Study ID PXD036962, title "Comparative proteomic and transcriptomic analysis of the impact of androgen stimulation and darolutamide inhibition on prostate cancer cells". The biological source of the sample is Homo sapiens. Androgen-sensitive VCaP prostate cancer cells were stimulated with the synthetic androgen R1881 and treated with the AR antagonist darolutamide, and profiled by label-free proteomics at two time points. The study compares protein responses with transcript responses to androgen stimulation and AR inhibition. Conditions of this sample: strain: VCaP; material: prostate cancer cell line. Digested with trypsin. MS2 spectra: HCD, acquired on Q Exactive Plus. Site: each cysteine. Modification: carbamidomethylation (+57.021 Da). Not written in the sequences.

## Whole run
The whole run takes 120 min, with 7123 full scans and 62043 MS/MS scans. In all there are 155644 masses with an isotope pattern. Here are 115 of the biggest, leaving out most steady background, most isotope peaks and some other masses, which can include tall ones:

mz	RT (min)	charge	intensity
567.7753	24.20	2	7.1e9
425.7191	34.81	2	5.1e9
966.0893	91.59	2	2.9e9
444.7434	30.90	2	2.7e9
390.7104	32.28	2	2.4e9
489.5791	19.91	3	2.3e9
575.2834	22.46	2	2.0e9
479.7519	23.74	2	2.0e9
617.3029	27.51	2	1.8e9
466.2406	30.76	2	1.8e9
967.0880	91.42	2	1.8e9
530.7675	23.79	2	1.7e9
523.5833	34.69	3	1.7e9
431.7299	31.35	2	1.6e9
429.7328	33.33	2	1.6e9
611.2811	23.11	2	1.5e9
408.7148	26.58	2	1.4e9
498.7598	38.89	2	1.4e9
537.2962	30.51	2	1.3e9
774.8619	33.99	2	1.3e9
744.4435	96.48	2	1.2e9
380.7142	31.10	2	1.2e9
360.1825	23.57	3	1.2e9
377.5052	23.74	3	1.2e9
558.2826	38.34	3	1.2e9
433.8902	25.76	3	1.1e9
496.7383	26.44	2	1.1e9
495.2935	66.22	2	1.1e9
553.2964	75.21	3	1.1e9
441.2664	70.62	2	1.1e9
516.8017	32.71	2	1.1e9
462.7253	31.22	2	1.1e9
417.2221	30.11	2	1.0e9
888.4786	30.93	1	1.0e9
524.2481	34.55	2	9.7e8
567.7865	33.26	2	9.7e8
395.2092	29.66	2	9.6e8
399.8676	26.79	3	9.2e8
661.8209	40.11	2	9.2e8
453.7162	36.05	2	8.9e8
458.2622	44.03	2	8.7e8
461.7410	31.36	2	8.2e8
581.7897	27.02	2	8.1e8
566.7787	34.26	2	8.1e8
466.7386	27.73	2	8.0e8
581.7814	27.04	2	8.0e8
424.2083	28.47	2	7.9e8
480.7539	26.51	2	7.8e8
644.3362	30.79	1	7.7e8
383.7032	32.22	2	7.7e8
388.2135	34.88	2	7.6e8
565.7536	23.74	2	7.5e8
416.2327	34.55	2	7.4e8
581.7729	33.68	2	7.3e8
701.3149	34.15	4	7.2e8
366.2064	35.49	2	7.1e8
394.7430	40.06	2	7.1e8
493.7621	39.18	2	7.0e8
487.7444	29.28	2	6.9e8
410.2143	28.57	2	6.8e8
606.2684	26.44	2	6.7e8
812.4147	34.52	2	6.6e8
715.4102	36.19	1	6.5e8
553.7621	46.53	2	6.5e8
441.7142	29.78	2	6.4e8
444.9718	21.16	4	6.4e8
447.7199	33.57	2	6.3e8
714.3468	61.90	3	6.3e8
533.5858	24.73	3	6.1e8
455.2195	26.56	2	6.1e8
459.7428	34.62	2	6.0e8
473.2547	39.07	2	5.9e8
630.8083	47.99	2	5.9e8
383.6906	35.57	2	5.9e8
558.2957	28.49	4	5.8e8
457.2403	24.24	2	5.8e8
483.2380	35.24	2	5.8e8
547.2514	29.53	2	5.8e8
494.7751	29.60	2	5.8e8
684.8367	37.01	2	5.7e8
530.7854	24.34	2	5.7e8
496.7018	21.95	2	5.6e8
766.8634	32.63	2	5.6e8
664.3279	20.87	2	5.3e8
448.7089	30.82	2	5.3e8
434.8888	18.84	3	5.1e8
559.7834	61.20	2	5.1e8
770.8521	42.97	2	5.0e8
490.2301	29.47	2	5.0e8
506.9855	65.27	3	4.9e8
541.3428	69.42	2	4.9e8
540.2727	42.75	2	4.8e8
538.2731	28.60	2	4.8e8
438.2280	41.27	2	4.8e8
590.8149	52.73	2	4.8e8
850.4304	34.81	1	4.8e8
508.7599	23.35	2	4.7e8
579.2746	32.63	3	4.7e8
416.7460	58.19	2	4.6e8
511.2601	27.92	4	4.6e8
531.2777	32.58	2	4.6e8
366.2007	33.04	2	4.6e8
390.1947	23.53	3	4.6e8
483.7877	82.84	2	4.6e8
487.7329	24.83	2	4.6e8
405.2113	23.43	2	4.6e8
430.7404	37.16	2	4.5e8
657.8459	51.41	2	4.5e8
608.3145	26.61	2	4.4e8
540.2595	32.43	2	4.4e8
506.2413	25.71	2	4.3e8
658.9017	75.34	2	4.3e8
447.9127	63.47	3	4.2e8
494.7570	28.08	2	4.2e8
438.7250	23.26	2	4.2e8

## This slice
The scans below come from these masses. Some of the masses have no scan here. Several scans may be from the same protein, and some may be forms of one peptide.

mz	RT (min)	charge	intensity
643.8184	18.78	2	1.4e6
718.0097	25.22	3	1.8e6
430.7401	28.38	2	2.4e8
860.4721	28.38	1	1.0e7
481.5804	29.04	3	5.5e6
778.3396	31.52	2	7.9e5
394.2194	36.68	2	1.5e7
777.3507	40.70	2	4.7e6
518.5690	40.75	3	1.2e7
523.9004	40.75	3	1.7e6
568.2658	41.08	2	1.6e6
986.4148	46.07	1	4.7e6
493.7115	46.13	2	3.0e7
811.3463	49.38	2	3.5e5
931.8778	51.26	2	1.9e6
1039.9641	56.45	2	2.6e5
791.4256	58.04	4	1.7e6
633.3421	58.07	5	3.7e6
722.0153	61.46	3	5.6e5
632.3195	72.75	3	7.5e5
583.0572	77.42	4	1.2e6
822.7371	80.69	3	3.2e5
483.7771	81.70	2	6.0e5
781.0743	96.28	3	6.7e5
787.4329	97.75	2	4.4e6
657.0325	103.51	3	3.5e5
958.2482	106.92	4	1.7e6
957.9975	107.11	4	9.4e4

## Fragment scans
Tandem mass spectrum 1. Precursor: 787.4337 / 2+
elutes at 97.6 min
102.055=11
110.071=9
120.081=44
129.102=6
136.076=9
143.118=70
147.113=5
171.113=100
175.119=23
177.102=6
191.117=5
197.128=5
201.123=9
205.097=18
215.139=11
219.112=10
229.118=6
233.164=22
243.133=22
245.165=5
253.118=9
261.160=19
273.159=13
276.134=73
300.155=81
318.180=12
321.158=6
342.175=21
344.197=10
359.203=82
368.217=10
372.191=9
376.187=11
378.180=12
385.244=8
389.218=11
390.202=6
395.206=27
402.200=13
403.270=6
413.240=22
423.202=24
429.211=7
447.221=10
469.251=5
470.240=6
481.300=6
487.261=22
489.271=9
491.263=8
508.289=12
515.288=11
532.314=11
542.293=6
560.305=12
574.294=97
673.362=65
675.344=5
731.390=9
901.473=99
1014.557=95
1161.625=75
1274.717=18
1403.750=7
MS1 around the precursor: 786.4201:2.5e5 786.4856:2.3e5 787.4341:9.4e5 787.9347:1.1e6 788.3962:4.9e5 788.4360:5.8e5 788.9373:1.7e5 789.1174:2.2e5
Assignments: 171.113 [b2], 901.473 [y8], 574.294 [y5], 1014.557 [y9], 359.203 [y3], 300.155 [b3], 1161.625 [y10], 143.118 [a2], 673.362 [y6], 120.081 [immonium F], 175.119 [y1], 233.164 [int LF-CO], 413.240 [b4], 243.133 [int LE], 487.261 [y4], 342.175 [y3-NH3], 261.160 [int LF], 1274.717 [y11], 560.305 [b5], 376.187 [int FLD], 215.139 [int LE-CO], 102.055 [immonium E], 532.314 [a5], 372.191 [int ELF-H2O], 489.271 [int LFLD], 201.123 [int LD-CO], 385.244 [a4], 1403.750 [y12], 390.202 [int ELF], 470.240 [y4-NH3], 229.118 [int LD], 542.293 [b5-H2O], 469.251 [y4-H2O]
Putative peptide: GLELFLDLVSQPSR
Posterior probability: 99%
Protein: Glutathione S-transferase theta-2B (GSTT2B, P0CG30) (or a close relative)

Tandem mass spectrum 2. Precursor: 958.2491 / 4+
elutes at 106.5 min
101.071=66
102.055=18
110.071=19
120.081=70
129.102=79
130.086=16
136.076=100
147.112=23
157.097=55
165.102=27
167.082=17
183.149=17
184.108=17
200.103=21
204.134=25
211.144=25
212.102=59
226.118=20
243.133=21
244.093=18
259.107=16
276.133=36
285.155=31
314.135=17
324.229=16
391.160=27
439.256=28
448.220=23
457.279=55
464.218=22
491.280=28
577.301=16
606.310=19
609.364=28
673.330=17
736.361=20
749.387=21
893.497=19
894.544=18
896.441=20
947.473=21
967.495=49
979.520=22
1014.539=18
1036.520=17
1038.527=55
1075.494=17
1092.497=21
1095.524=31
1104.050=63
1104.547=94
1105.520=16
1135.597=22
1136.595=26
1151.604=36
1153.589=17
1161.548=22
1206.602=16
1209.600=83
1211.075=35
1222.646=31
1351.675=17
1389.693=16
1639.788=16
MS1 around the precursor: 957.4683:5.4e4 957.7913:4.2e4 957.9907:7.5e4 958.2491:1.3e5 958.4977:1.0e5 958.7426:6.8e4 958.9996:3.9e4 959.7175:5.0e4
Assignments: 136.076 [immonium Y], 1104.547 [y19++ isotope], 1209.600 [y21++], 129.102 [a2], 101.071 [immonium Q], 1104.050 [y19++], 157.097 [b2], 1095.524 [y19-NH3++], 285.155 [b3], 439.256 [int PLLD], 491.280 [y4], 147.112 [y1], 1092.497 [y9], 947.473 [y16++], 736.361 [y19+++], 606.310 [y5], 893.497 [b9], 102.055 [immonium E], 314.135 [int PSE], 1075.494 [y9-NH3], 130.086 [y1-NH3], 324.229 [int PLL]
Putative peptide: GVQPLLDAVLEYLPNPSEVQNYAILNKEDDSKEK selected as M+1
Posterior probability: 90%
Protein: Elongation factor G, mitochondrial (GFM1, Q96RP9)

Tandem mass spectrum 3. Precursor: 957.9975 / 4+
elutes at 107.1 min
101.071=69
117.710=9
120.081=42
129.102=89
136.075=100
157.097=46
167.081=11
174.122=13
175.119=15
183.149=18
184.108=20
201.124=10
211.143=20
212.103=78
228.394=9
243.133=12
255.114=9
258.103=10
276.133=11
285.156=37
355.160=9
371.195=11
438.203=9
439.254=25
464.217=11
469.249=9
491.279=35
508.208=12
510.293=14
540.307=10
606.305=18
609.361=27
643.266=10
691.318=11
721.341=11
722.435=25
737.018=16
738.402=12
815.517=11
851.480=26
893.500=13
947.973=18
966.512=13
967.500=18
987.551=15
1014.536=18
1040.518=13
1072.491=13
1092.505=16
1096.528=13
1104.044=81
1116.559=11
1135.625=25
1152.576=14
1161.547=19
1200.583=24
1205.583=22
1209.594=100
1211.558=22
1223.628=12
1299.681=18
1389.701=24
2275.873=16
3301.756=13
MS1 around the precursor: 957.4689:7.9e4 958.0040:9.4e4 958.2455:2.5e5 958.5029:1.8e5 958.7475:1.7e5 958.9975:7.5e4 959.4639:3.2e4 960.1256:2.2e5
Assignments: 136.075 [immonium Y], 1209.594 [y21++], 129.102 [a2], 1104.044 [y19++], 212.103 [int PN], 101.071 [immonium Q], 157.097 [b2], 285.156 [b3], 491.279 [y4], 609.361 [int PLLDAV], 439.254 [int PLLD], 1135.625 [b11], 1200.583 [y21-H2O++], 1389.701 [y12], 1205.583 [y10], 211.143 [int PL], 184.108 [int PN-CO], 606.305 [y5], 183.149 [int PL-CO], 1092.505 [y9], 1152.576 [y20-NH3++], 893.500 [b9], 243.133 [int LE], 721.341 [y6]
Putative peptide: GVQPLLDAVLEYLPNPSEVQNYAILNKEDDSKEK
Posterior probability: 90%
Protein: Elongation factor G, mitochondrial (GFM1, Q96RP9)

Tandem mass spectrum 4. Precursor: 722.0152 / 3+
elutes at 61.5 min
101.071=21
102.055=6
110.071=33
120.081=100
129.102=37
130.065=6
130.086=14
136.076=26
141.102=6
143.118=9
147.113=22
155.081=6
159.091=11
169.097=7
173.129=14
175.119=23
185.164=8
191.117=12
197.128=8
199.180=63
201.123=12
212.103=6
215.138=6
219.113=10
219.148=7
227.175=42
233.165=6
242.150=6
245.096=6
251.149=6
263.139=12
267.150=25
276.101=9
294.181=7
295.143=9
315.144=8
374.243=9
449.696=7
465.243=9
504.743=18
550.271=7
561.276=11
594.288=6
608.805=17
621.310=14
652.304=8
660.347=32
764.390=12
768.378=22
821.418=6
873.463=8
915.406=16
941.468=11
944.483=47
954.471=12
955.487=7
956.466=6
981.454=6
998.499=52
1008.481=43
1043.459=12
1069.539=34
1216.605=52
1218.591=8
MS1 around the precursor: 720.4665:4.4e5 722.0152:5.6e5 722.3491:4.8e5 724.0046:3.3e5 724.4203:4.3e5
Assignments: 120.081 [immonium F], 944.483 [y9-CH4SO], 1008.481 [y9], 129.102 [y1-H2O], 110.071 [immonium H], 147.113 [y1], 768.378 [b7], 101.071 [immonium Q], 504.743 [y9++], 915.406 [b8], 621.310 [b6], 130.086 [y1-NH3], 1043.459 [b9], 764.390 [y7], 465.243 [y4], 550.271 [b5], 294.181 [y2], 449.696 [b8-NH3++], 594.288 [y5], 102.055 [immonium E]
Putative peptide: LNHNAAFM[Oxidation]QIPM[Oxidation]GLEGNFK
Posterior probability: 99%
Protein: Elongation factor G, mitochondrial (GFM1, Q96RP9)

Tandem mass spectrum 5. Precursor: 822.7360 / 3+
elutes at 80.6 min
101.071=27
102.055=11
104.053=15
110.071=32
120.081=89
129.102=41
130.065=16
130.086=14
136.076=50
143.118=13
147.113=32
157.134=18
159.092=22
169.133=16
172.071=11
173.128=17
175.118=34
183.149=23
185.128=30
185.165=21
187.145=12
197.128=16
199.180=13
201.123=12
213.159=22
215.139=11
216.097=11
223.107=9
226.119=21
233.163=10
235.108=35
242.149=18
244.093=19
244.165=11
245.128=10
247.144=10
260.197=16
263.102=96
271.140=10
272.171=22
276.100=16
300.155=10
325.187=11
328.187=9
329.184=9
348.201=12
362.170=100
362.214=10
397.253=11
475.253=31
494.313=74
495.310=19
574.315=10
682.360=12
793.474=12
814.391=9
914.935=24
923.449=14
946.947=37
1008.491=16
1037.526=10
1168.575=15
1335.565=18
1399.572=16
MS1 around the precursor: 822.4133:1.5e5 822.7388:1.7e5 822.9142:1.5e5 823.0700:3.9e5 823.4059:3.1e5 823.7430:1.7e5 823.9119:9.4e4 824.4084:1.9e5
Assignments: 362.170 [b3], 263.102 [b2], 120.081 [immonium F], 494.313 [y4], 129.102 [y1-H2O], 946.947 [y15++], 235.108 [a2], 147.113 [y1], 110.071 [immonium H], 475.253 [b4], 101.071 [immonium Q], 213.159 [int VL], 159.092 [immonium W], 226.119 [int PQ], 185.165 [int VL-CO], 260.197 [y2], 197.128 [int VP], 169.133 [int VP-CO], 276.100 [int QM[Oxidation]], 104.053 [immonium M], 1168.575 [y9], 130.086 [y1-NH3], 348.201 [int IPH], 793.474 [y6], 397.253 [y3], 102.055 [immonium E], 325.187 [int VPQ], 216.097 [int SQ], 574.315 [b5], 247.144 [int FV], 1037.526 [y8]
Putative peptide: DFVLVPQM[Oxidation]SQHMEDWIPHLK
Posterior probability: 90%
Close rivals: DFVLVPQMSQHM[Oxidation]EDWIPHLK (confidence 5%)
Too few site-determining ions to place the modification firmly.
Protein: Bifunctional epoxide hydrolase 2 (EPHX2, P34913)

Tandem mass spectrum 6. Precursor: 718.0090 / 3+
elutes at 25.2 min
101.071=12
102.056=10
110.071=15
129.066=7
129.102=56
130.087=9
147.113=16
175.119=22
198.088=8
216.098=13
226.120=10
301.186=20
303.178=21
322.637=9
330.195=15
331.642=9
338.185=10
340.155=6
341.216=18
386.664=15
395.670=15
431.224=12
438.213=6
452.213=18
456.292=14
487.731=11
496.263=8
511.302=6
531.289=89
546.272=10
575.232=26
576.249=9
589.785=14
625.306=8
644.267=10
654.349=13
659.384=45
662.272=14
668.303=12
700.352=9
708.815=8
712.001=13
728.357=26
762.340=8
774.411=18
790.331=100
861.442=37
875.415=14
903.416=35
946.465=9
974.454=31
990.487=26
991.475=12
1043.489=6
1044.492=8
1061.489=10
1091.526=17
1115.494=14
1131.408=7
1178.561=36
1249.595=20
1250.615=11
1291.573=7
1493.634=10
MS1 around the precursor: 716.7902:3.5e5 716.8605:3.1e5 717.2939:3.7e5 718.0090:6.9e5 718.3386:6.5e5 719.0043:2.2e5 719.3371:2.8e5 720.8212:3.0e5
Assignments: 790.331 [b7], 531.289 [y5], 659.384 [y6], 861.442 [y8], 1178.561 [y11], 903.416 [b8], 974.454 [b9], 990.487 [y9], 175.119 [y1], 1249.595 [y12], 452.213 [b8++], 774.411 [y7], 1091.526 [y10], 395.670 [b7++], 386.664 [b7-H2O++], 330.195 [y6++], 662.272 [b6], 589.785 [y11++], 216.098 [int SQ], 712.001 [precursor-H2O+++], 101.071 [immonium Q], 431.224 [y8++], 487.731 [b9++], 644.267 [b6-H2O], 546.272 [y10++], 102.056 [immonium E], 1493.634 [b14], 1061.489 [b10], 331.642 [b6++], 322.637 [b6-H2O++], 198.088 [int SQ-H2O], 762.340 [a7], 625.306 [y12++], 1291.573 [b12]
Putative peptide: RDSSESQLASTESDKPTTGR
Posterior probability: 99%
Protein: Protein ARK2N (ARK2N, Q96B23)

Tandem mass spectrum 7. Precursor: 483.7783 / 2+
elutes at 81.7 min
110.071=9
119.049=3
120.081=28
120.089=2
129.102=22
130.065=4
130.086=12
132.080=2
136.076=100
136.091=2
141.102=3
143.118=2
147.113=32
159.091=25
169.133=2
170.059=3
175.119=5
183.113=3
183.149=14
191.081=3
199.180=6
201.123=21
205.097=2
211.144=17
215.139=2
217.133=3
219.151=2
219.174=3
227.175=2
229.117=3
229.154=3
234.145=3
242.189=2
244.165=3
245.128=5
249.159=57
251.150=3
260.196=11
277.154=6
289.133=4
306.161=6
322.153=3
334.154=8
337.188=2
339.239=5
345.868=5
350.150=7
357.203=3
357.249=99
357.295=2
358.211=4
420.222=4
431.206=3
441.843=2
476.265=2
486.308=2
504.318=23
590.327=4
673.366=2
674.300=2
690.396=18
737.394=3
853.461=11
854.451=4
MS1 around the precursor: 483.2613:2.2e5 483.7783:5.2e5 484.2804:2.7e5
Assignments: 136.076 [immonium Y], 357.249 [y3], 249.159 [a2], 147.113 [y1], 120.081 [immonium F], 159.091 [immonium W], 504.318 [y4], 129.102 [y1-H2O], 690.396 [y5], 211.144 [int PL], 183.149 [int PL-CO], 130.086 [y1-NH3], 260.196 [y2], 853.461 [y6], 334.154 [int WF], 350.150 [int YW], 306.161 [int WF-CO], 277.154 [b2], 245.128 [int FP], 339.239 [y3-H2O], 358.211 [int FPL], 217.133 [int FP-CO], 431.206 [int WFP], 322.153 [int YW-CO], 673.366 [y5-NH3], 337.188 [y5-NH3++], 486.308 [y4-H2O]
Putative peptide: LYWFPLK
Posterior probability: 99%
Protein: Ceramide synthase 1 (CERS1, P27544)

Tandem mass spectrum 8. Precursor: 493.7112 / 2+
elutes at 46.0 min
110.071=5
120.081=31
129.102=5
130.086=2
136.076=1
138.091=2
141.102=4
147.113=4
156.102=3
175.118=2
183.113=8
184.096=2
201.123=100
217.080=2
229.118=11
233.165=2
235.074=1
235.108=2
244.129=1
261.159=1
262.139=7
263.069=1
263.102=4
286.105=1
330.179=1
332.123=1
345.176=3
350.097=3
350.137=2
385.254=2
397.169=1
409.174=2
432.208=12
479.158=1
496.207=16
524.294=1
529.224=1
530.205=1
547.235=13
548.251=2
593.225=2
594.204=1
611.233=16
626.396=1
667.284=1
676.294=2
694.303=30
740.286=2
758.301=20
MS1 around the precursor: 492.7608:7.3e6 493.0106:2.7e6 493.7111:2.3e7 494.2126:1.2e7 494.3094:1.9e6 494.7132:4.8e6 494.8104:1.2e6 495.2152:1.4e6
Assignments: 201.123 [a2], 120.081 [immonium F], 694.303 [y6-CH4SO], 758.301 [y6], 496.207 [y4], 611.233 [y5], 547.235 [y5-CH4SO], 432.208 [y4-CH4SO], 229.118 [b2], 262.139 [y2], 129.102 [y1-H2O], 147.113 [y1], 263.102 [int FD], 345.176 [y3-CH4SO], 409.174 [y3], 233.165 [int LF-CO], 350.137 [int FDS], 130.086 [y1-NH3], 235.108 [int FD-CO], 593.225 [y5-H2O], 740.286 [y6-H2O], 332.123 [int FDS-H2O], 244.129 [y2-H2O], 263.069 [int M[Oxidation]D], 235.074 [int SM[Oxidation]], 261.159 [int LF], 594.204 [y5-NH3]
Putative peptide: DLFDSM[Oxidation]DK
Posterior probability: 99%
Protein: Ubiquitin carboxyl-terminal hydrolase 14 (USP14, P54578)

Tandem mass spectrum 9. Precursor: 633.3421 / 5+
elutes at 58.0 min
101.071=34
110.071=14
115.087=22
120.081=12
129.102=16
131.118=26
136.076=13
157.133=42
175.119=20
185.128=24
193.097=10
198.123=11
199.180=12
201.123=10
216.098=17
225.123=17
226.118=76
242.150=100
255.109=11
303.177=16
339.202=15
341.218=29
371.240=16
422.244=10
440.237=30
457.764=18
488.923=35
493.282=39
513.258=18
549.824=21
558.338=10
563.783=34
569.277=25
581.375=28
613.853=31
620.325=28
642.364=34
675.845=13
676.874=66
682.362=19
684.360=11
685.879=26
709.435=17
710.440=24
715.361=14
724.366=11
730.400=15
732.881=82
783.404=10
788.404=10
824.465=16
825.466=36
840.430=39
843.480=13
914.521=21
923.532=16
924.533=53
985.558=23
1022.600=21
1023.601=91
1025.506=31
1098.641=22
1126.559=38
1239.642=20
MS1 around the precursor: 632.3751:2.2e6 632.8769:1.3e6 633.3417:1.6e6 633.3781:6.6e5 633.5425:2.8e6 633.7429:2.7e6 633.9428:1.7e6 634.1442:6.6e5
Assignments: 242.150 [int LQ], 732.881 [y13++], 226.118 [int QP], 676.874 [b14-H2O++], 157.133 [a2], 493.282 [b10++], 840.430 [y7], 1126.559 [y10], 825.466 [b8-H2O], 488.923 [y13+++], 563.783 [y10++], 101.071 [immonium Q], 642.364 [b13++], 613.853 [b12++], 1025.506 [y9], 440.237 [y3], 620.325 [y11++], 685.879 [b14++], 569.277 [y4], 185.128 [b2], 985.558 [b10], 1098.641 [b11], 914.521 [b9], 549.824 [b11++], 175.119 [y1], 1239.642 [y11], 682.362 [y5], 457.764 [b9++], 513.258 [y9++], 216.098 [int SQ], 303.177 [y2], 339.202 [int PQI], 730.400 [b7], 110.071 [immonium H], 675.845 [y12-NH3++], 843.480 [b8], 198.123 [int QP-CO], 684.360 [y12++], 724.366 [y13-NH3++], 783.404 [y6], 201.123 [int SL], 422.244 [b8++]
Putative peptide: AIASLHHLAALQGSISQPQITGQGTLEHQR
Posterior probability: 99%
Protein: Integrator complex subunit 10 (INTS10, Q9NVR2)

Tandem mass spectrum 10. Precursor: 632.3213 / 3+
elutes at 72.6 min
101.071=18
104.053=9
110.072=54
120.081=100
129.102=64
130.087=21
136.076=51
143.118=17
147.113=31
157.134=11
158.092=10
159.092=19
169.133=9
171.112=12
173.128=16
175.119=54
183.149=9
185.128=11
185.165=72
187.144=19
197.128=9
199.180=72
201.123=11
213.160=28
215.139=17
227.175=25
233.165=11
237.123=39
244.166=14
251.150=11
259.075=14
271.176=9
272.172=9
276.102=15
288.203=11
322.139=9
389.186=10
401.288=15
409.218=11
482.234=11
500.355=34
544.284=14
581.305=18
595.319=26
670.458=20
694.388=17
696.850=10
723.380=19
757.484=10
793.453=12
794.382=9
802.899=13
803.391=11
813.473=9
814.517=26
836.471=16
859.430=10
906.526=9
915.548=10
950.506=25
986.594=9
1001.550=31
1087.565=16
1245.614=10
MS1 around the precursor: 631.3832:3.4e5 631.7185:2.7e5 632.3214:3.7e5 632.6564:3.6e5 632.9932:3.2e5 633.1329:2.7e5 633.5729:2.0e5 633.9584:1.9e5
Assignments: 120.081 [immonium F], 199.180 [a2], 175.119 [y1], 110.072 [immonium H], 595.319 [y5], 227.175 [b2], 950.506 [y8], 723.380 [y6], 101.071 [immonium Q], 836.471 [y7], 1087.565 [y9], 544.284 [y9++], 409.218 [y3], 696.850 [y12++], 158.092 [y1-NH3], 104.053 [immonium M]
Putative peptide: ILEM[Oxidation]FSAHNLQSVFSR
Posterior probability: 99%
Protein: Putative ATP-dependent RNA helicase DHX57 (DHX57, Q6P158)

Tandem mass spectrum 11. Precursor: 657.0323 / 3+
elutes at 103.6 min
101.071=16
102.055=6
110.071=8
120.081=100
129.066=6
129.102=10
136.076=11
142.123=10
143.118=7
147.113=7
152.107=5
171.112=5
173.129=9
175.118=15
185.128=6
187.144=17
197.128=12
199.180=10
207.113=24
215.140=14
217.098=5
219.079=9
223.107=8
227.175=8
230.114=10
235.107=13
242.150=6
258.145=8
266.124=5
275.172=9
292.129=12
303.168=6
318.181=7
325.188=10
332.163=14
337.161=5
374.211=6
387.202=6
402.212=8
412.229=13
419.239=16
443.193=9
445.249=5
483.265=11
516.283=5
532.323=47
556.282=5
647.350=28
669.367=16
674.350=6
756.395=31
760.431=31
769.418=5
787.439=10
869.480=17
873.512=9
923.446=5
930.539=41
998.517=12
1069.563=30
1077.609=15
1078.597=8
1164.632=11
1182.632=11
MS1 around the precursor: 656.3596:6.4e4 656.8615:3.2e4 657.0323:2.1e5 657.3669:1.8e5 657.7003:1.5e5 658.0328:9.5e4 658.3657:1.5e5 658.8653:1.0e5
Assignments: 756.395 [y7], 1069.563 [y10], 187.144 [a2], 869.480 [y8], 669.367 [y6], 101.071 [immonium Q], 215.140 [b2], 332.163 [int LAM[Oxidation]], 412.229 [y3], 998.517 [y9], 197.128 [b2-H2O], 1164.632 [y11-H2O], 1182.632 [y11], 483.265 [y4], 325.188 [b3-H2O], 787.439 [b7], 129.102 [y1-H2O], 275.172 [y2], 110.071 [immonium H], 258.145 [y2-NH3], 147.113 [y1], 102.055 [immonium E], 674.350 [b6], 374.211 [int M[Oxidation]LL], 337.161 [int AHQ], 769.418 [b7-H2O], 445.249 [int LAM[Oxidation]L]
Putative peptide: LTQLAM[Oxidation]LLAEISSVAHQK
Posterior probability: 99%
Protein: Protein angel homolog 2 (ANGEL2, Q5VTE6)
Further peaks fit a co-eluting peptide: FSFGLLDLPFR (2+), giving 175.118 [y1], 235.107 [b2], 419.239 [y3], 532.323 [y4], 647.350 [y5], 760.431 [y6], 873.512 [y7], 930.539 [y8], 1077.609 [y9]

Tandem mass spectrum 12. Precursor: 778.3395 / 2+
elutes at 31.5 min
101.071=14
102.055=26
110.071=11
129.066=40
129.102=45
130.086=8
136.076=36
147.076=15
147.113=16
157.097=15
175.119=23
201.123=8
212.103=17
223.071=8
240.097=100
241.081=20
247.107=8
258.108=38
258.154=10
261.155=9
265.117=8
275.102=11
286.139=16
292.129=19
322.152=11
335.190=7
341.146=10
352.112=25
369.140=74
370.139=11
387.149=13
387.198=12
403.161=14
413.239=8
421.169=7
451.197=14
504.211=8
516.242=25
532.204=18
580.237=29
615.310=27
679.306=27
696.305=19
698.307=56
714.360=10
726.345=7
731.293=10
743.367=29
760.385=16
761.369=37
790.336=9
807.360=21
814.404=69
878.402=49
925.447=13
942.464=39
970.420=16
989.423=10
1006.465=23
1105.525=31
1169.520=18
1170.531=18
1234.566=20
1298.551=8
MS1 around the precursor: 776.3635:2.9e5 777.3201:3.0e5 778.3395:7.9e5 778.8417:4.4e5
Assignments: 240.097 [b2-H2O], 369.140 [b3-H2O], 814.404 [y7-CH4SO], 878.402 [y7], 942.464 [y8-CH4SO], 258.108 [b2], 136.076 [immonium Y], 1105.525 [y9-CH4SO], 580.237 [y4], 743.367 [y6-CH4SO], 615.310 [y5-CH4SO], 679.306 [y5], 102.055 [a1], 516.242 [y4-CH4SO], 175.119 [y1], 1006.465 [y8], 807.360 [y6], 1234.566 [y10-CH4SO], 241.081 [b2-NH3], 292.129 [int YQ], 1170.531 [y9 isotope], 1169.520 [y9], 532.204 [b4-H2O], 101.071 [immonium Q], 451.197 [y3], 403.161 [int QEY-H2O], 387.149 [b3], 387.198 [y3-CH4SO], 322.152 [y2], 258.154 [y2-CH4SO], 731.293 [b6-H2O], 989.423 [y8-NH3], 790.336 [y6-NH3], 1298.551 [y10], 421.169 [int QEY]
Putative peptide: EQEYQAQVEEM[Oxidation]R
Posterior probability: 99%
Protein: Citron Rho-interacting kinase (CIT, O14578)

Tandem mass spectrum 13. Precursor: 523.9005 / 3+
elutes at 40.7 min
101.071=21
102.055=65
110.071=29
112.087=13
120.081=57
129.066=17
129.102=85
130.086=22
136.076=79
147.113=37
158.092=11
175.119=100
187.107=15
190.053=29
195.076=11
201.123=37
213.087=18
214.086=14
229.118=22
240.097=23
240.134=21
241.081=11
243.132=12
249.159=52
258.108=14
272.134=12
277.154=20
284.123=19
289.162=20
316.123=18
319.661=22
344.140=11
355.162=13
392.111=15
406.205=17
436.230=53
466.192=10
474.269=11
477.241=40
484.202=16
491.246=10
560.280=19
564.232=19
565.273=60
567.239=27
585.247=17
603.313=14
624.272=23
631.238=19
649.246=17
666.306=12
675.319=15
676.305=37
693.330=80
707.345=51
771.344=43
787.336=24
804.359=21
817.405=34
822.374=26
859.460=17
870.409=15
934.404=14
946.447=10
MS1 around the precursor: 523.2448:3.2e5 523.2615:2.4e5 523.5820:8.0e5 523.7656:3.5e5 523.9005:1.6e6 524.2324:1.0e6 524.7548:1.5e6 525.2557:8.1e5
Assignments: 175.119 [y1], 693.330 [y5], 102.055 [a1], 565.273 [y4], 120.081 [immonium F], 436.230 [y3], 676.305 [y5-NH3], 822.374 [y6], 240.134 [b2-H2O], 101.071 [immonium Q], 804.359 [y6-H2O], 289.162 [y2], 631.238 [b5-H2O], 316.123 [b5-H2O++], 585.247 [b5-CH4SO], 649.246 [b5], 484.202 [b4-H2O], 675.319 [y5-H2O], 392.111 [int DEM[Oxidation]], 355.162 [b3-H2O], 112.087 [immonium R-NH3], 272.134 [y2-NH3], 158.092 [y1-NH3]
Putative peptide: EKDEM[Oxidation]VEQEFNR
Posterior probability: 99%
Protein: Lysine-specific histone demethylase 1A (KDM1A, O60341)
Further peaks fit a co-eluting peptide: IYFM[Oxidation]AGSSR (2+), giving 277.154 [b2], 406.205 [y4], 477.241 [y5], 624.272 [y6], 771.344 [y7], 934.404 [y8]

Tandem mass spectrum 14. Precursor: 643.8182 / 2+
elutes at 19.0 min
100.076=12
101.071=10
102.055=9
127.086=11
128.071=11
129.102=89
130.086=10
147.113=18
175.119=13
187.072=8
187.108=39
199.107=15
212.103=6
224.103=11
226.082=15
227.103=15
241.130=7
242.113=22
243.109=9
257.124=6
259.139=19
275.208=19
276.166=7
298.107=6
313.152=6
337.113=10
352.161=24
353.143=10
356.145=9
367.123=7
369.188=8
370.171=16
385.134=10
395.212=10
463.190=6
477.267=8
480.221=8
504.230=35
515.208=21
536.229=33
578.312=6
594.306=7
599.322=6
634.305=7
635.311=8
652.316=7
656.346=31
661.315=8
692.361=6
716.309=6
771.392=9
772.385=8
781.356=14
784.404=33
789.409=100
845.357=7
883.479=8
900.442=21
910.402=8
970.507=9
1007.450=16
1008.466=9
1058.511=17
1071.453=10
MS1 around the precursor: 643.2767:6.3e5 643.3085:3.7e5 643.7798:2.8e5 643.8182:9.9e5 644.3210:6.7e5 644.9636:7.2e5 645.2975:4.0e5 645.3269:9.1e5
Assignments: 789.409 [y7], 129.102 [y1-H2O], 352.161 [b3-H2O], 242.113 [b2], 515.208 [int PNTSD], 900.442 [y8-NH3], 275.208 [y2], 147.113 [y1], 370.171 [b3], 100.076 [a1], 224.103 [b2-H2O], 128.071 [b1], 101.071 [immonium Q], 353.143 [b3-NH3], 130.086 [y1-NH3], 395.212 [y7++], 771.392 [y7-H2O], 480.221 [b4-H2O], 635.311 [precursor-NH3++], 477.267 [y4], 772.385 [y7-NH3], 692.361 [y6], 578.312 [y5], 313.152 [int PNT]
Putative peptide: [Formyl]-VNQQPNTSDKK
Posterior probability: 85%
Protein: Ubiquitin carboxyl-terminal hydrolase 14 (USP14, P54578)

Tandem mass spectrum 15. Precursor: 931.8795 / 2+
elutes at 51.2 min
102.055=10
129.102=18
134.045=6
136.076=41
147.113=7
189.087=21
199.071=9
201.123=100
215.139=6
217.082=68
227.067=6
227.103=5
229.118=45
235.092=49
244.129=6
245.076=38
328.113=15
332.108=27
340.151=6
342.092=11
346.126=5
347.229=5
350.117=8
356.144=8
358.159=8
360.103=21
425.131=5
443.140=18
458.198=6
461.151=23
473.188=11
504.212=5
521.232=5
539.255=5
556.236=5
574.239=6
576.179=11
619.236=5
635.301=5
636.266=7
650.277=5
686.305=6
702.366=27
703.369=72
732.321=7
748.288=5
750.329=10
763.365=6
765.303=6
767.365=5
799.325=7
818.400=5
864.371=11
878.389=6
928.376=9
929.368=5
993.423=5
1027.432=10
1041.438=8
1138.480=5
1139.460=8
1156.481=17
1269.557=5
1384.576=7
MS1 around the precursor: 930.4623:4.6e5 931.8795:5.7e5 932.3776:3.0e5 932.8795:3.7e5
Assignments: 201.123 [a2], 217.082 [y2-H2O], 235.092 [y2], 229.118 [b2], 136.076 [immonium Y], 245.076 [int DE], 332.108 [y3-H2O], 461.151 [y4-H2O], 360.103 [int DED], 1156.481 [b9], 328.113 [int EDT-H2O], 576.179 [y5-H2O], 864.371 [b7], 342.092 [int DED-H2O], 473.188 [int LDED], 102.055 [immonium E], 750.329 [b6], 1027.432 [b8], 350.117 [y3], 1139.460 [b9-NH3], 358.159 [int ELD], 732.321 [b6-H2O], 1384.576 [b11], 340.151 [int ELD-H2O], 244.129 [int DK], 134.045 [y1], 227.067 [int DE-H2O], 521.232 [int KDNY], 1269.557 [b10], 346.126 [int EDT], 635.301 [b5], 1138.480 [b9-H2O]
Putative peptide: DIYDKDNYELDEDTD
Posterior probability: 99%
Protein: Zinc finger MYM-type protein 2 (ZMYM2, Q9UBW7)

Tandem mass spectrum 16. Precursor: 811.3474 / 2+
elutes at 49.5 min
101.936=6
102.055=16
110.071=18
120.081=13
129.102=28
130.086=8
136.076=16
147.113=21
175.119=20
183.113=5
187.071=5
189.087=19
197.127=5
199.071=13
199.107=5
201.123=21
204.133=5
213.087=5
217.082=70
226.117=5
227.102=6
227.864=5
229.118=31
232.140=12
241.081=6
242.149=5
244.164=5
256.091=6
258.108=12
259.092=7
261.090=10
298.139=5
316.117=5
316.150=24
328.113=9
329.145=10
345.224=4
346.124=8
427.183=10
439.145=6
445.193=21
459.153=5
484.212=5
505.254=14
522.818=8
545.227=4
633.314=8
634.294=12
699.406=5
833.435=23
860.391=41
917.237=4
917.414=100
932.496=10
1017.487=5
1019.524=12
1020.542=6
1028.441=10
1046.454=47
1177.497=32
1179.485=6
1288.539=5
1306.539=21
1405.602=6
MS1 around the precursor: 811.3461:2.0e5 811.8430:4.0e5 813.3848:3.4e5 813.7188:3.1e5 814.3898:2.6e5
Assignments: 917.414 [y8], 217.082 [b2], 1046.454 [y9], 860.391 [y7], 1177.497 [y10], 229.118 [int EV], 316.150 [b3], 201.123 [int EV-CO], 1306.539 [y11], 445.193 [b4], 175.119 [y1], 189.087 [a2], 102.055 [immonium E], 505.254 [y4], 199.071 [b2-H2O], 634.294 [y5], 232.140 [y2], 1028.441 [y9-H2O], 261.090 [int EM], 427.183 [b4-H2O], 259.092 [int EE], 1405.602 [y12], 227.102 [int PE], 241.081 [int EE-H2O], 298.139 [b3-H2O], 199.107 [int PE-CO], 187.071 [int EG], 1288.539 [y11-H2O], 345.224 [y3]
Putative peptide: SEVEMEGPEECLGR
Posterior probability: 99%
Protein: Bromodomain adjacent to zinc finger domain protein 2A (BAZ2A, Q9UIF9)

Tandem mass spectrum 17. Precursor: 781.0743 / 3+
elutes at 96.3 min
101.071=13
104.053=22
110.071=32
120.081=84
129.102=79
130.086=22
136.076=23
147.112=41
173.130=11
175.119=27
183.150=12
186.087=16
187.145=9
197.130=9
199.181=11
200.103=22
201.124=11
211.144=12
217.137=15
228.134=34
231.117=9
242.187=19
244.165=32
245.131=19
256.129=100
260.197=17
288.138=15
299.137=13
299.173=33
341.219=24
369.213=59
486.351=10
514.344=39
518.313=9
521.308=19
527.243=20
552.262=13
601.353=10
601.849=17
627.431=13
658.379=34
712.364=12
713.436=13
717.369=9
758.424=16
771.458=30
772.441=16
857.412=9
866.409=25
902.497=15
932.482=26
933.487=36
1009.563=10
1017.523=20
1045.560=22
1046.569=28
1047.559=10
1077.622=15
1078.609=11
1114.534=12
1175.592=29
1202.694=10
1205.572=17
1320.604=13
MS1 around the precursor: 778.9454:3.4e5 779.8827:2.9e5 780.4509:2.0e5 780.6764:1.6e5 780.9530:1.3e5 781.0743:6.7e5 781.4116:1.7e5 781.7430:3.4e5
Assignments: 256.129 [b2], 120.081 [immonium F], 129.102 [y1-H2O], 369.213 [b3], 147.112 [y1], 228.134 [a2], 658.379 [y5], 110.071 [immonium H], 771.458 [y6], 866.409 [y16++], 341.219 [a3], 104.053 [immonium M], 130.086 [y1-NH3], 527.243 [int PGGSLD], 1017.523 [y8], 242.187 [y2-H2O], 245.131 [int ML], 521.308 [y4], 260.197 [y2], 1205.572 [y10], 902.497 [y7], 217.137 [int ML-CO], 1320.604 [y11], 299.137 [int PGGS], 173.130 [int SL-CO], 201.124 [int SL], 857.412 [y16-H2O++]
Putative peptide: [Formyl]-NLILKPGGSLDGMDMLHNFLK
Posterior probability: 85%
Protein: Neurolysin, mitochondrial (NLN, Q9BYT8)

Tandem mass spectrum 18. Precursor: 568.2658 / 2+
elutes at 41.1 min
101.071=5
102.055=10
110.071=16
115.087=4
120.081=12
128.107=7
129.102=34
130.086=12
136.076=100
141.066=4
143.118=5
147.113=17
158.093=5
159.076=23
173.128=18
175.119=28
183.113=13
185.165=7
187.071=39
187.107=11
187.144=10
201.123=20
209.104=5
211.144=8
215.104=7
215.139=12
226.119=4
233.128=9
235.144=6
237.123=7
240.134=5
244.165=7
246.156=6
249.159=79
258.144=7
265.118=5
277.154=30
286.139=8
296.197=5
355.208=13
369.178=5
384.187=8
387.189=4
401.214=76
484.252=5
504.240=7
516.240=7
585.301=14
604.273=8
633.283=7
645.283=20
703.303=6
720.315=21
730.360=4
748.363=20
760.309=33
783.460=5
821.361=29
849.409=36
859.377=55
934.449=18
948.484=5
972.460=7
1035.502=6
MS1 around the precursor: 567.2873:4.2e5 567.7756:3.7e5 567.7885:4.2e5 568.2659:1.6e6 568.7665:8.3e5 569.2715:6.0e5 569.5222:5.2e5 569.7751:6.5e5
Assignments: 136.076 [immonium Y], 249.159 [a2], 401.214 [y3], 859.377 [y7], 760.309 [y6], 277.154 [b2], 175.119 [y1], 645.283 [y5], 187.107 [int VD-CO], 102.055 [immonium E], 384.187 [y3-NH3], 215.104 [int VD], 972.460 [y8], 516.240 [y4], 158.093 [y1-NH3]
Putative peptide: YLVDEDPER
Posterior probability: 99%
Protein: Carbohydrate sulfotransferase 14 (CHST14, Q8NCH0)

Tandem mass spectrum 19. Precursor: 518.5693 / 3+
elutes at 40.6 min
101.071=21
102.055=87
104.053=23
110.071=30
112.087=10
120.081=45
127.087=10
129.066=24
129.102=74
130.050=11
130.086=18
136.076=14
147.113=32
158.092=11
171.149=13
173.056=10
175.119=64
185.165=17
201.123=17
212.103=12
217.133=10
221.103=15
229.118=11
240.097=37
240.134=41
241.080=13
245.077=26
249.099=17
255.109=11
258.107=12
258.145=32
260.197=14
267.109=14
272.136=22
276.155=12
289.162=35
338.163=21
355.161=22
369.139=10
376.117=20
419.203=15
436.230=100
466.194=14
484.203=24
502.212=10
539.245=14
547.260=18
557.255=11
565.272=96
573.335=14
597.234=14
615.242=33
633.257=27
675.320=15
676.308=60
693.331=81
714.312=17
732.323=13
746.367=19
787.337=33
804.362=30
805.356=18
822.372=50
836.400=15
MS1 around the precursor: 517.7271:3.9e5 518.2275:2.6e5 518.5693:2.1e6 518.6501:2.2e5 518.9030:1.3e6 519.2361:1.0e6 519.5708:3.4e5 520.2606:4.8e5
Compared with scan 13, this peptide measures about 15.99 Da lighter. The peaks in common include scan 13's y1, y2, y3, y4, y5 and y6. Shifted by that mass: that scan's b5 to 633.257.
Assignments: 436.230 [y3], 565.272 [y4], 102.055 [a1], 693.331 [y5], 175.119 [y1], 676.308 [y5-NH3], 822.372 [y6], 120.081 [immonium F], 240.134 [b2-H2O], 240.097 [int EQ-H2O], 289.162 [y2], 615.242 [b5-H2O], 258.145 [b2], 804.362 [y6-H2O], 633.257 [b5], 245.077 [int DE], 484.203 [b4-H2O], 104.053 [immonium M], 355.161 [b3-H2O], 272.136 [y2-NH3], 101.071 [immonium Q], 338.163 [y5-H2O++], 376.117 [int DEM], 547.260 [y4-H2O], 714.312 [b6-H2O], 201.123 [int VE-CO], 419.203 [y3-NH3], 675.320 [y5-H2O], 732.323 [b6], 258.107 [int EQ], 229.118 [int VE], 158.092 [y1-NH3], 502.212 [b4], 112.087 [immonium R-NH3]
Putative peptide: EKDEMVEQEFNR
Posterior probability: 99%
Protein: Lysine-specific histone demethylase 1A (KDM1A, O60341)

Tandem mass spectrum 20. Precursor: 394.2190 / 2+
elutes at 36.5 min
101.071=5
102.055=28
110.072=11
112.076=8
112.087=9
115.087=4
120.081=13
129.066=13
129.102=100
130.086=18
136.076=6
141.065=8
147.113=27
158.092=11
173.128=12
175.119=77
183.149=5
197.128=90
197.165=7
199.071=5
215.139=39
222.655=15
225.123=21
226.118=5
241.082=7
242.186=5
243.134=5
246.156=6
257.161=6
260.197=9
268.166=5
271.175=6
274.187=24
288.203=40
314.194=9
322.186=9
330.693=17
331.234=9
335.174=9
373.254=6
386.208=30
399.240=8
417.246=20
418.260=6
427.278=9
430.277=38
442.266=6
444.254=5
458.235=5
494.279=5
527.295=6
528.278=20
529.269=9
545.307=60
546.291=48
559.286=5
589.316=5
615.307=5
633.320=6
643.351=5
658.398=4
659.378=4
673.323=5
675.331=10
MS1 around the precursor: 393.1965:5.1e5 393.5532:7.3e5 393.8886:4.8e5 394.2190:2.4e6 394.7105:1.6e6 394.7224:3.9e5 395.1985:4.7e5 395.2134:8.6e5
Assignments: 175.119 [y1], 545.307 [y5], 215.139 [a2], 430.277 [y4], 102.055 [a1], 274.187 [y2], 225.123 [b2-H2O], 528.278 [y5-NH3], 158.092 [y1-NH3], 112.087 [immonium R-NH3], 257.161 [y2-NH3], 373.254 [y3], 527.295 [y5-H2O], 243.134 [b2]
Putative peptide: ELDGVVR
Posterior probability: 99%
Protein: Zinc finger MYM-type protein 2 (ZMYM2, Q9UBW7)

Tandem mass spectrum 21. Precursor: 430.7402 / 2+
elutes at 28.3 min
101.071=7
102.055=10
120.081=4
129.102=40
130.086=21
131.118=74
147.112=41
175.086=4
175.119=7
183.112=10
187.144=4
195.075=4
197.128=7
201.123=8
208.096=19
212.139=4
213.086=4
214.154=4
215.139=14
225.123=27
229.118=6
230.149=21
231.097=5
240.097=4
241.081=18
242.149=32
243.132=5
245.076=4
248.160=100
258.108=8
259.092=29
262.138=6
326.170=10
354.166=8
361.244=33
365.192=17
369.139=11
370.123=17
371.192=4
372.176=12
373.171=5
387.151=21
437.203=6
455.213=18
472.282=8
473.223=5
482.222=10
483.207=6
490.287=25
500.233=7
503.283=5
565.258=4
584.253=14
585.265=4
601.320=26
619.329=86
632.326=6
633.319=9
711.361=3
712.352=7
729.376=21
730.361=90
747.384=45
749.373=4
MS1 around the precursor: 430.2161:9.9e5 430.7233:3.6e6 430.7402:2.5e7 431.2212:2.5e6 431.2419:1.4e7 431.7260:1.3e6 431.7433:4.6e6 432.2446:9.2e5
Assignments: 248.160 [y2], 730.361 [y6-NH3], 619.329 [y5], 747.384 [y6], 147.112 [y1], 129.102 [y1-H2O], 361.244 [y3], 242.149 [b2], 259.092 [int EE], 225.123 [b2-NH3], 601.320 [y5-H2O], 490.287 [y4], 130.086 [y1-NH3], 729.376 [y6-H2O], 387.151 [int QEE], 230.149 [y2-H2O], 241.081 [int EE-H2O], 365.192 [y6-H2O++], 215.139 [int IT], 372.176 [int EEI], 369.139 [int QEE-H2O], 102.055 [immonium E], 482.222 [b4-H2O], 354.166 [b3-NH3], 258.108 [int QE], 101.071 [immonium Q], 197.128 [int IT-H2O], 500.233 [b4], 483.207 [b4-NH3], 231.097 [int EE-CO], 243.132 [int EI], 473.223 [int EEIT], 214.154 [a2], 371.192 [b3], 240.097 [int QE-H2O], 187.144 [int IT-CO]
Putative peptide: LQEEITK
Posterior probability: 95%
Protein: Ubiquitin carboxyl-terminal hydrolase 14 (USP14, P54578) (or a close relative)

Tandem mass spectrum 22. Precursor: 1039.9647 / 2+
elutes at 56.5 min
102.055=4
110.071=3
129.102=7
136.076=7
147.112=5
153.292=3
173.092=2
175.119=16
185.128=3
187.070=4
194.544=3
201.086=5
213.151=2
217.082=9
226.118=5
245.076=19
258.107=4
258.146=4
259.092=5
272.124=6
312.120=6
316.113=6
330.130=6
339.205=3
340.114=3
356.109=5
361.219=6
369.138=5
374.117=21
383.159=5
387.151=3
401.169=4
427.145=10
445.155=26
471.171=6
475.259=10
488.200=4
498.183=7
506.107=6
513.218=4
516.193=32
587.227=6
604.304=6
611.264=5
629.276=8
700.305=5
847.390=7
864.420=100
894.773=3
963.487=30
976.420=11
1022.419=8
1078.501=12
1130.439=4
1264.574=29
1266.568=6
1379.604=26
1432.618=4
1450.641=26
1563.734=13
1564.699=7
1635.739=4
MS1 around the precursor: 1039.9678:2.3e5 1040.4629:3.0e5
Assignments: 864.420 [y7], 516.193 [b5], 963.487 [y8], 1264.574 [y11], 1450.641 [y13], 445.155 [b4], 1379.604 [y12], 374.117 [b3], 245.076 [b2], 175.119 [y1], 1563.734 [y14], 1078.501 [y9], 427.145 [b4-H2O], 475.259 [y4], 217.082 [a2], 629.276 [b6], 498.183 [b5-H2O], 136.076 [immonium Y], 847.390 [y7-NH3], 312.120 [int EEA-H2O], 330.130 [int EEA], 604.304 [y5], 272.124 [int EAA], 361.219 [y3], 611.264 [b6-H2O], 201.086 [int EA], 700.305 [b7], 259.092 [int EE], 356.109 [b3-H2O], 488.200 [a5], 1432.618 [y13-H2O], 187.070 [int AD], 102.055 [immonium E], 185.128 [int AL], 173.092 [int EA-CO]
Putative peptide: DEEAALADGEDVPYENSVR
Posterior probability: 99%
Protein: Serine/threonine-protein kinase SMG1 (SMG1, Q96Q15)

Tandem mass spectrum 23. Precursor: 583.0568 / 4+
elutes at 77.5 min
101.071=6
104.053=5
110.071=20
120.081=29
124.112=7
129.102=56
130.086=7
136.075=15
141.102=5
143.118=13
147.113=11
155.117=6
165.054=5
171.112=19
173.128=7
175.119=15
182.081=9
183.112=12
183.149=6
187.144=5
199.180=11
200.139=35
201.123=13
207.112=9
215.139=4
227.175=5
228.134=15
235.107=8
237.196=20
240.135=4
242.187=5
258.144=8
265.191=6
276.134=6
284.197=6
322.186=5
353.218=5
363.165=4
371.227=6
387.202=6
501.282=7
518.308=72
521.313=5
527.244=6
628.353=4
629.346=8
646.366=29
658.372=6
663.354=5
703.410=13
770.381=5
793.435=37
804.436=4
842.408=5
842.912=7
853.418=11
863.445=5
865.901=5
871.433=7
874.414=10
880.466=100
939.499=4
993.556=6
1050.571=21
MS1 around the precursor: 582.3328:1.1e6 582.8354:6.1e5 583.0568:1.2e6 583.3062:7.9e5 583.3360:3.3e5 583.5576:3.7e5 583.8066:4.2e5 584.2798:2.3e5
Relative to scan 17, the neutral mass is about 12.00 Da lighter. The peaks in common include that scan's y1, y4 and y5.
Assignments: 129.102 [y1-H2O], 200.139 [a2], 120.081 [immonium F], 110.071 [immonium H], 228.134 [b2], 147.113 [y1], 874.414 [y16++], 130.086 [y1-NH3], 658.372 [y5], 242.187 [y2-H2O], 104.053 [immonium M], 521.313 [y4], 865.901 [y16-NH3++]
Putative peptide: NLILKPGGSLDGMDM[Oxidation]LHNFLK
Posterior probability: 55%
Close rivals: NLILKPGGSLDGM[Oxidation]DMLHNFLK (confidence 35%)
Too few site-determining ions to place the modification firmly.
Protein: Neurolysin, mitochondrial (NLN, Q9BYT8)

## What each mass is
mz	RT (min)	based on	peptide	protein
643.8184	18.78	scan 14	[Formyl]-VNQQPNTSDKK	USP14
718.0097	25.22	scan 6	RDSSESQLASTESDKPTTGR	ARK2N
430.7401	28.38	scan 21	LQEEITK	USP14 (or a close relative)
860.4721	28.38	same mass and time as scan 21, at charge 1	LQEEITK	USP14 (or a close relative)
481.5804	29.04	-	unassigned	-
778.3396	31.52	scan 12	EQEYQAQVEEM[Oxidation]R	CIT
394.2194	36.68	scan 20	ELDGVVR	ZMYM2
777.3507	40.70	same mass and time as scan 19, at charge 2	EKDEMVEQEFNR	KDM1A
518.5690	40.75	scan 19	EKDEMVEQEFNR	KDM1A
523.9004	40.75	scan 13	EKDEM[Oxidation]VEQEFNR	KDM1A
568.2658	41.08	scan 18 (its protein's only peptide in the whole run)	YLVDEDPER	CHST14 (rests on one peptide)
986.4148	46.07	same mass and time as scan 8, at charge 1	DLFDSM[Oxidation]DK	USP14
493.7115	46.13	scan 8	DLFDSM[Oxidation]DK	USP14
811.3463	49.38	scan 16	SEVEMEGPEECLGR	BAZ2A
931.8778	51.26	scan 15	DIYDKDNYELDEDTD	ZMYM2
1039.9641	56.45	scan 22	DEEAALADGEDVPYENSVR	SMG1
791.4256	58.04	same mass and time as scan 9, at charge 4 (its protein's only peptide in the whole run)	AIASLHHLAALQGSISQPQITGQGTLEHQR	INTS10 (rests on one peptide)
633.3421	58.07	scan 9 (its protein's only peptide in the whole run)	AIASLHHLAALQGSISQPQITGQGTLEHQR	INTS10 (rests on one peptide)
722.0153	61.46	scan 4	LNHNAAFM[Oxidation]QIPM[Oxidation]GLEGNFK	GFM1
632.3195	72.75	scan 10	ILEM[Oxidation]FSAHNLQSVFSR	DHX57
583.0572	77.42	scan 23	NLILKPGGSLDGMDM[Oxidation]LHNFLK (site uncertain)	NLN
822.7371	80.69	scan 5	DFVLVPQM[Oxidation]SQHMEDWIPHLK (site uncertain)	EPHX2
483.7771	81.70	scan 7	LYWFPLK	CERS1
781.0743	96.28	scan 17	[Formyl]-NLILKPGGSLDGMDMLHNFLK	NLN
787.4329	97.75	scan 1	GLELFLDLVSQPSR	GSTT2B (or a close relative)
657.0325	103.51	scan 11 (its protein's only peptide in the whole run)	LTQLAM[Oxidation]LLAEISSVAHQK	ANGEL2 (rests on one peptide)
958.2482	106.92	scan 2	GVQPLLDAVLEYLPNPSEVQNYAILNKEDDSKEK selected as M+1	GFM1
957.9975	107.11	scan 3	GVQPLLDAVLEYLPNPSEVQNYAILNKEDDSKEK	GFM1

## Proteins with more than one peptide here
- Scans 2, 3 and 4: 2 peptides of Elongation factor G, mitochondrial (GFM1, Q96RP9). These scans cover residues 194-212 and 305-338 of its 751 residues.
- Scans 8, 14 and 21: 3 peptides of Ubiquitin carboxyl-terminal hydrolase 14 (USP14, P54578). These scans cover residues 158-165, 294-300 and 382-392 of its 494 residues. 1 of the peptides could also come from a close relative.
- Scans 15 and 20: 2 peptides of Zinc finger MYM-type protein 2 (ZMYM2, Q9UBW7). These scans cover residues 741-747 and 1363-1377 of its 1377 residues.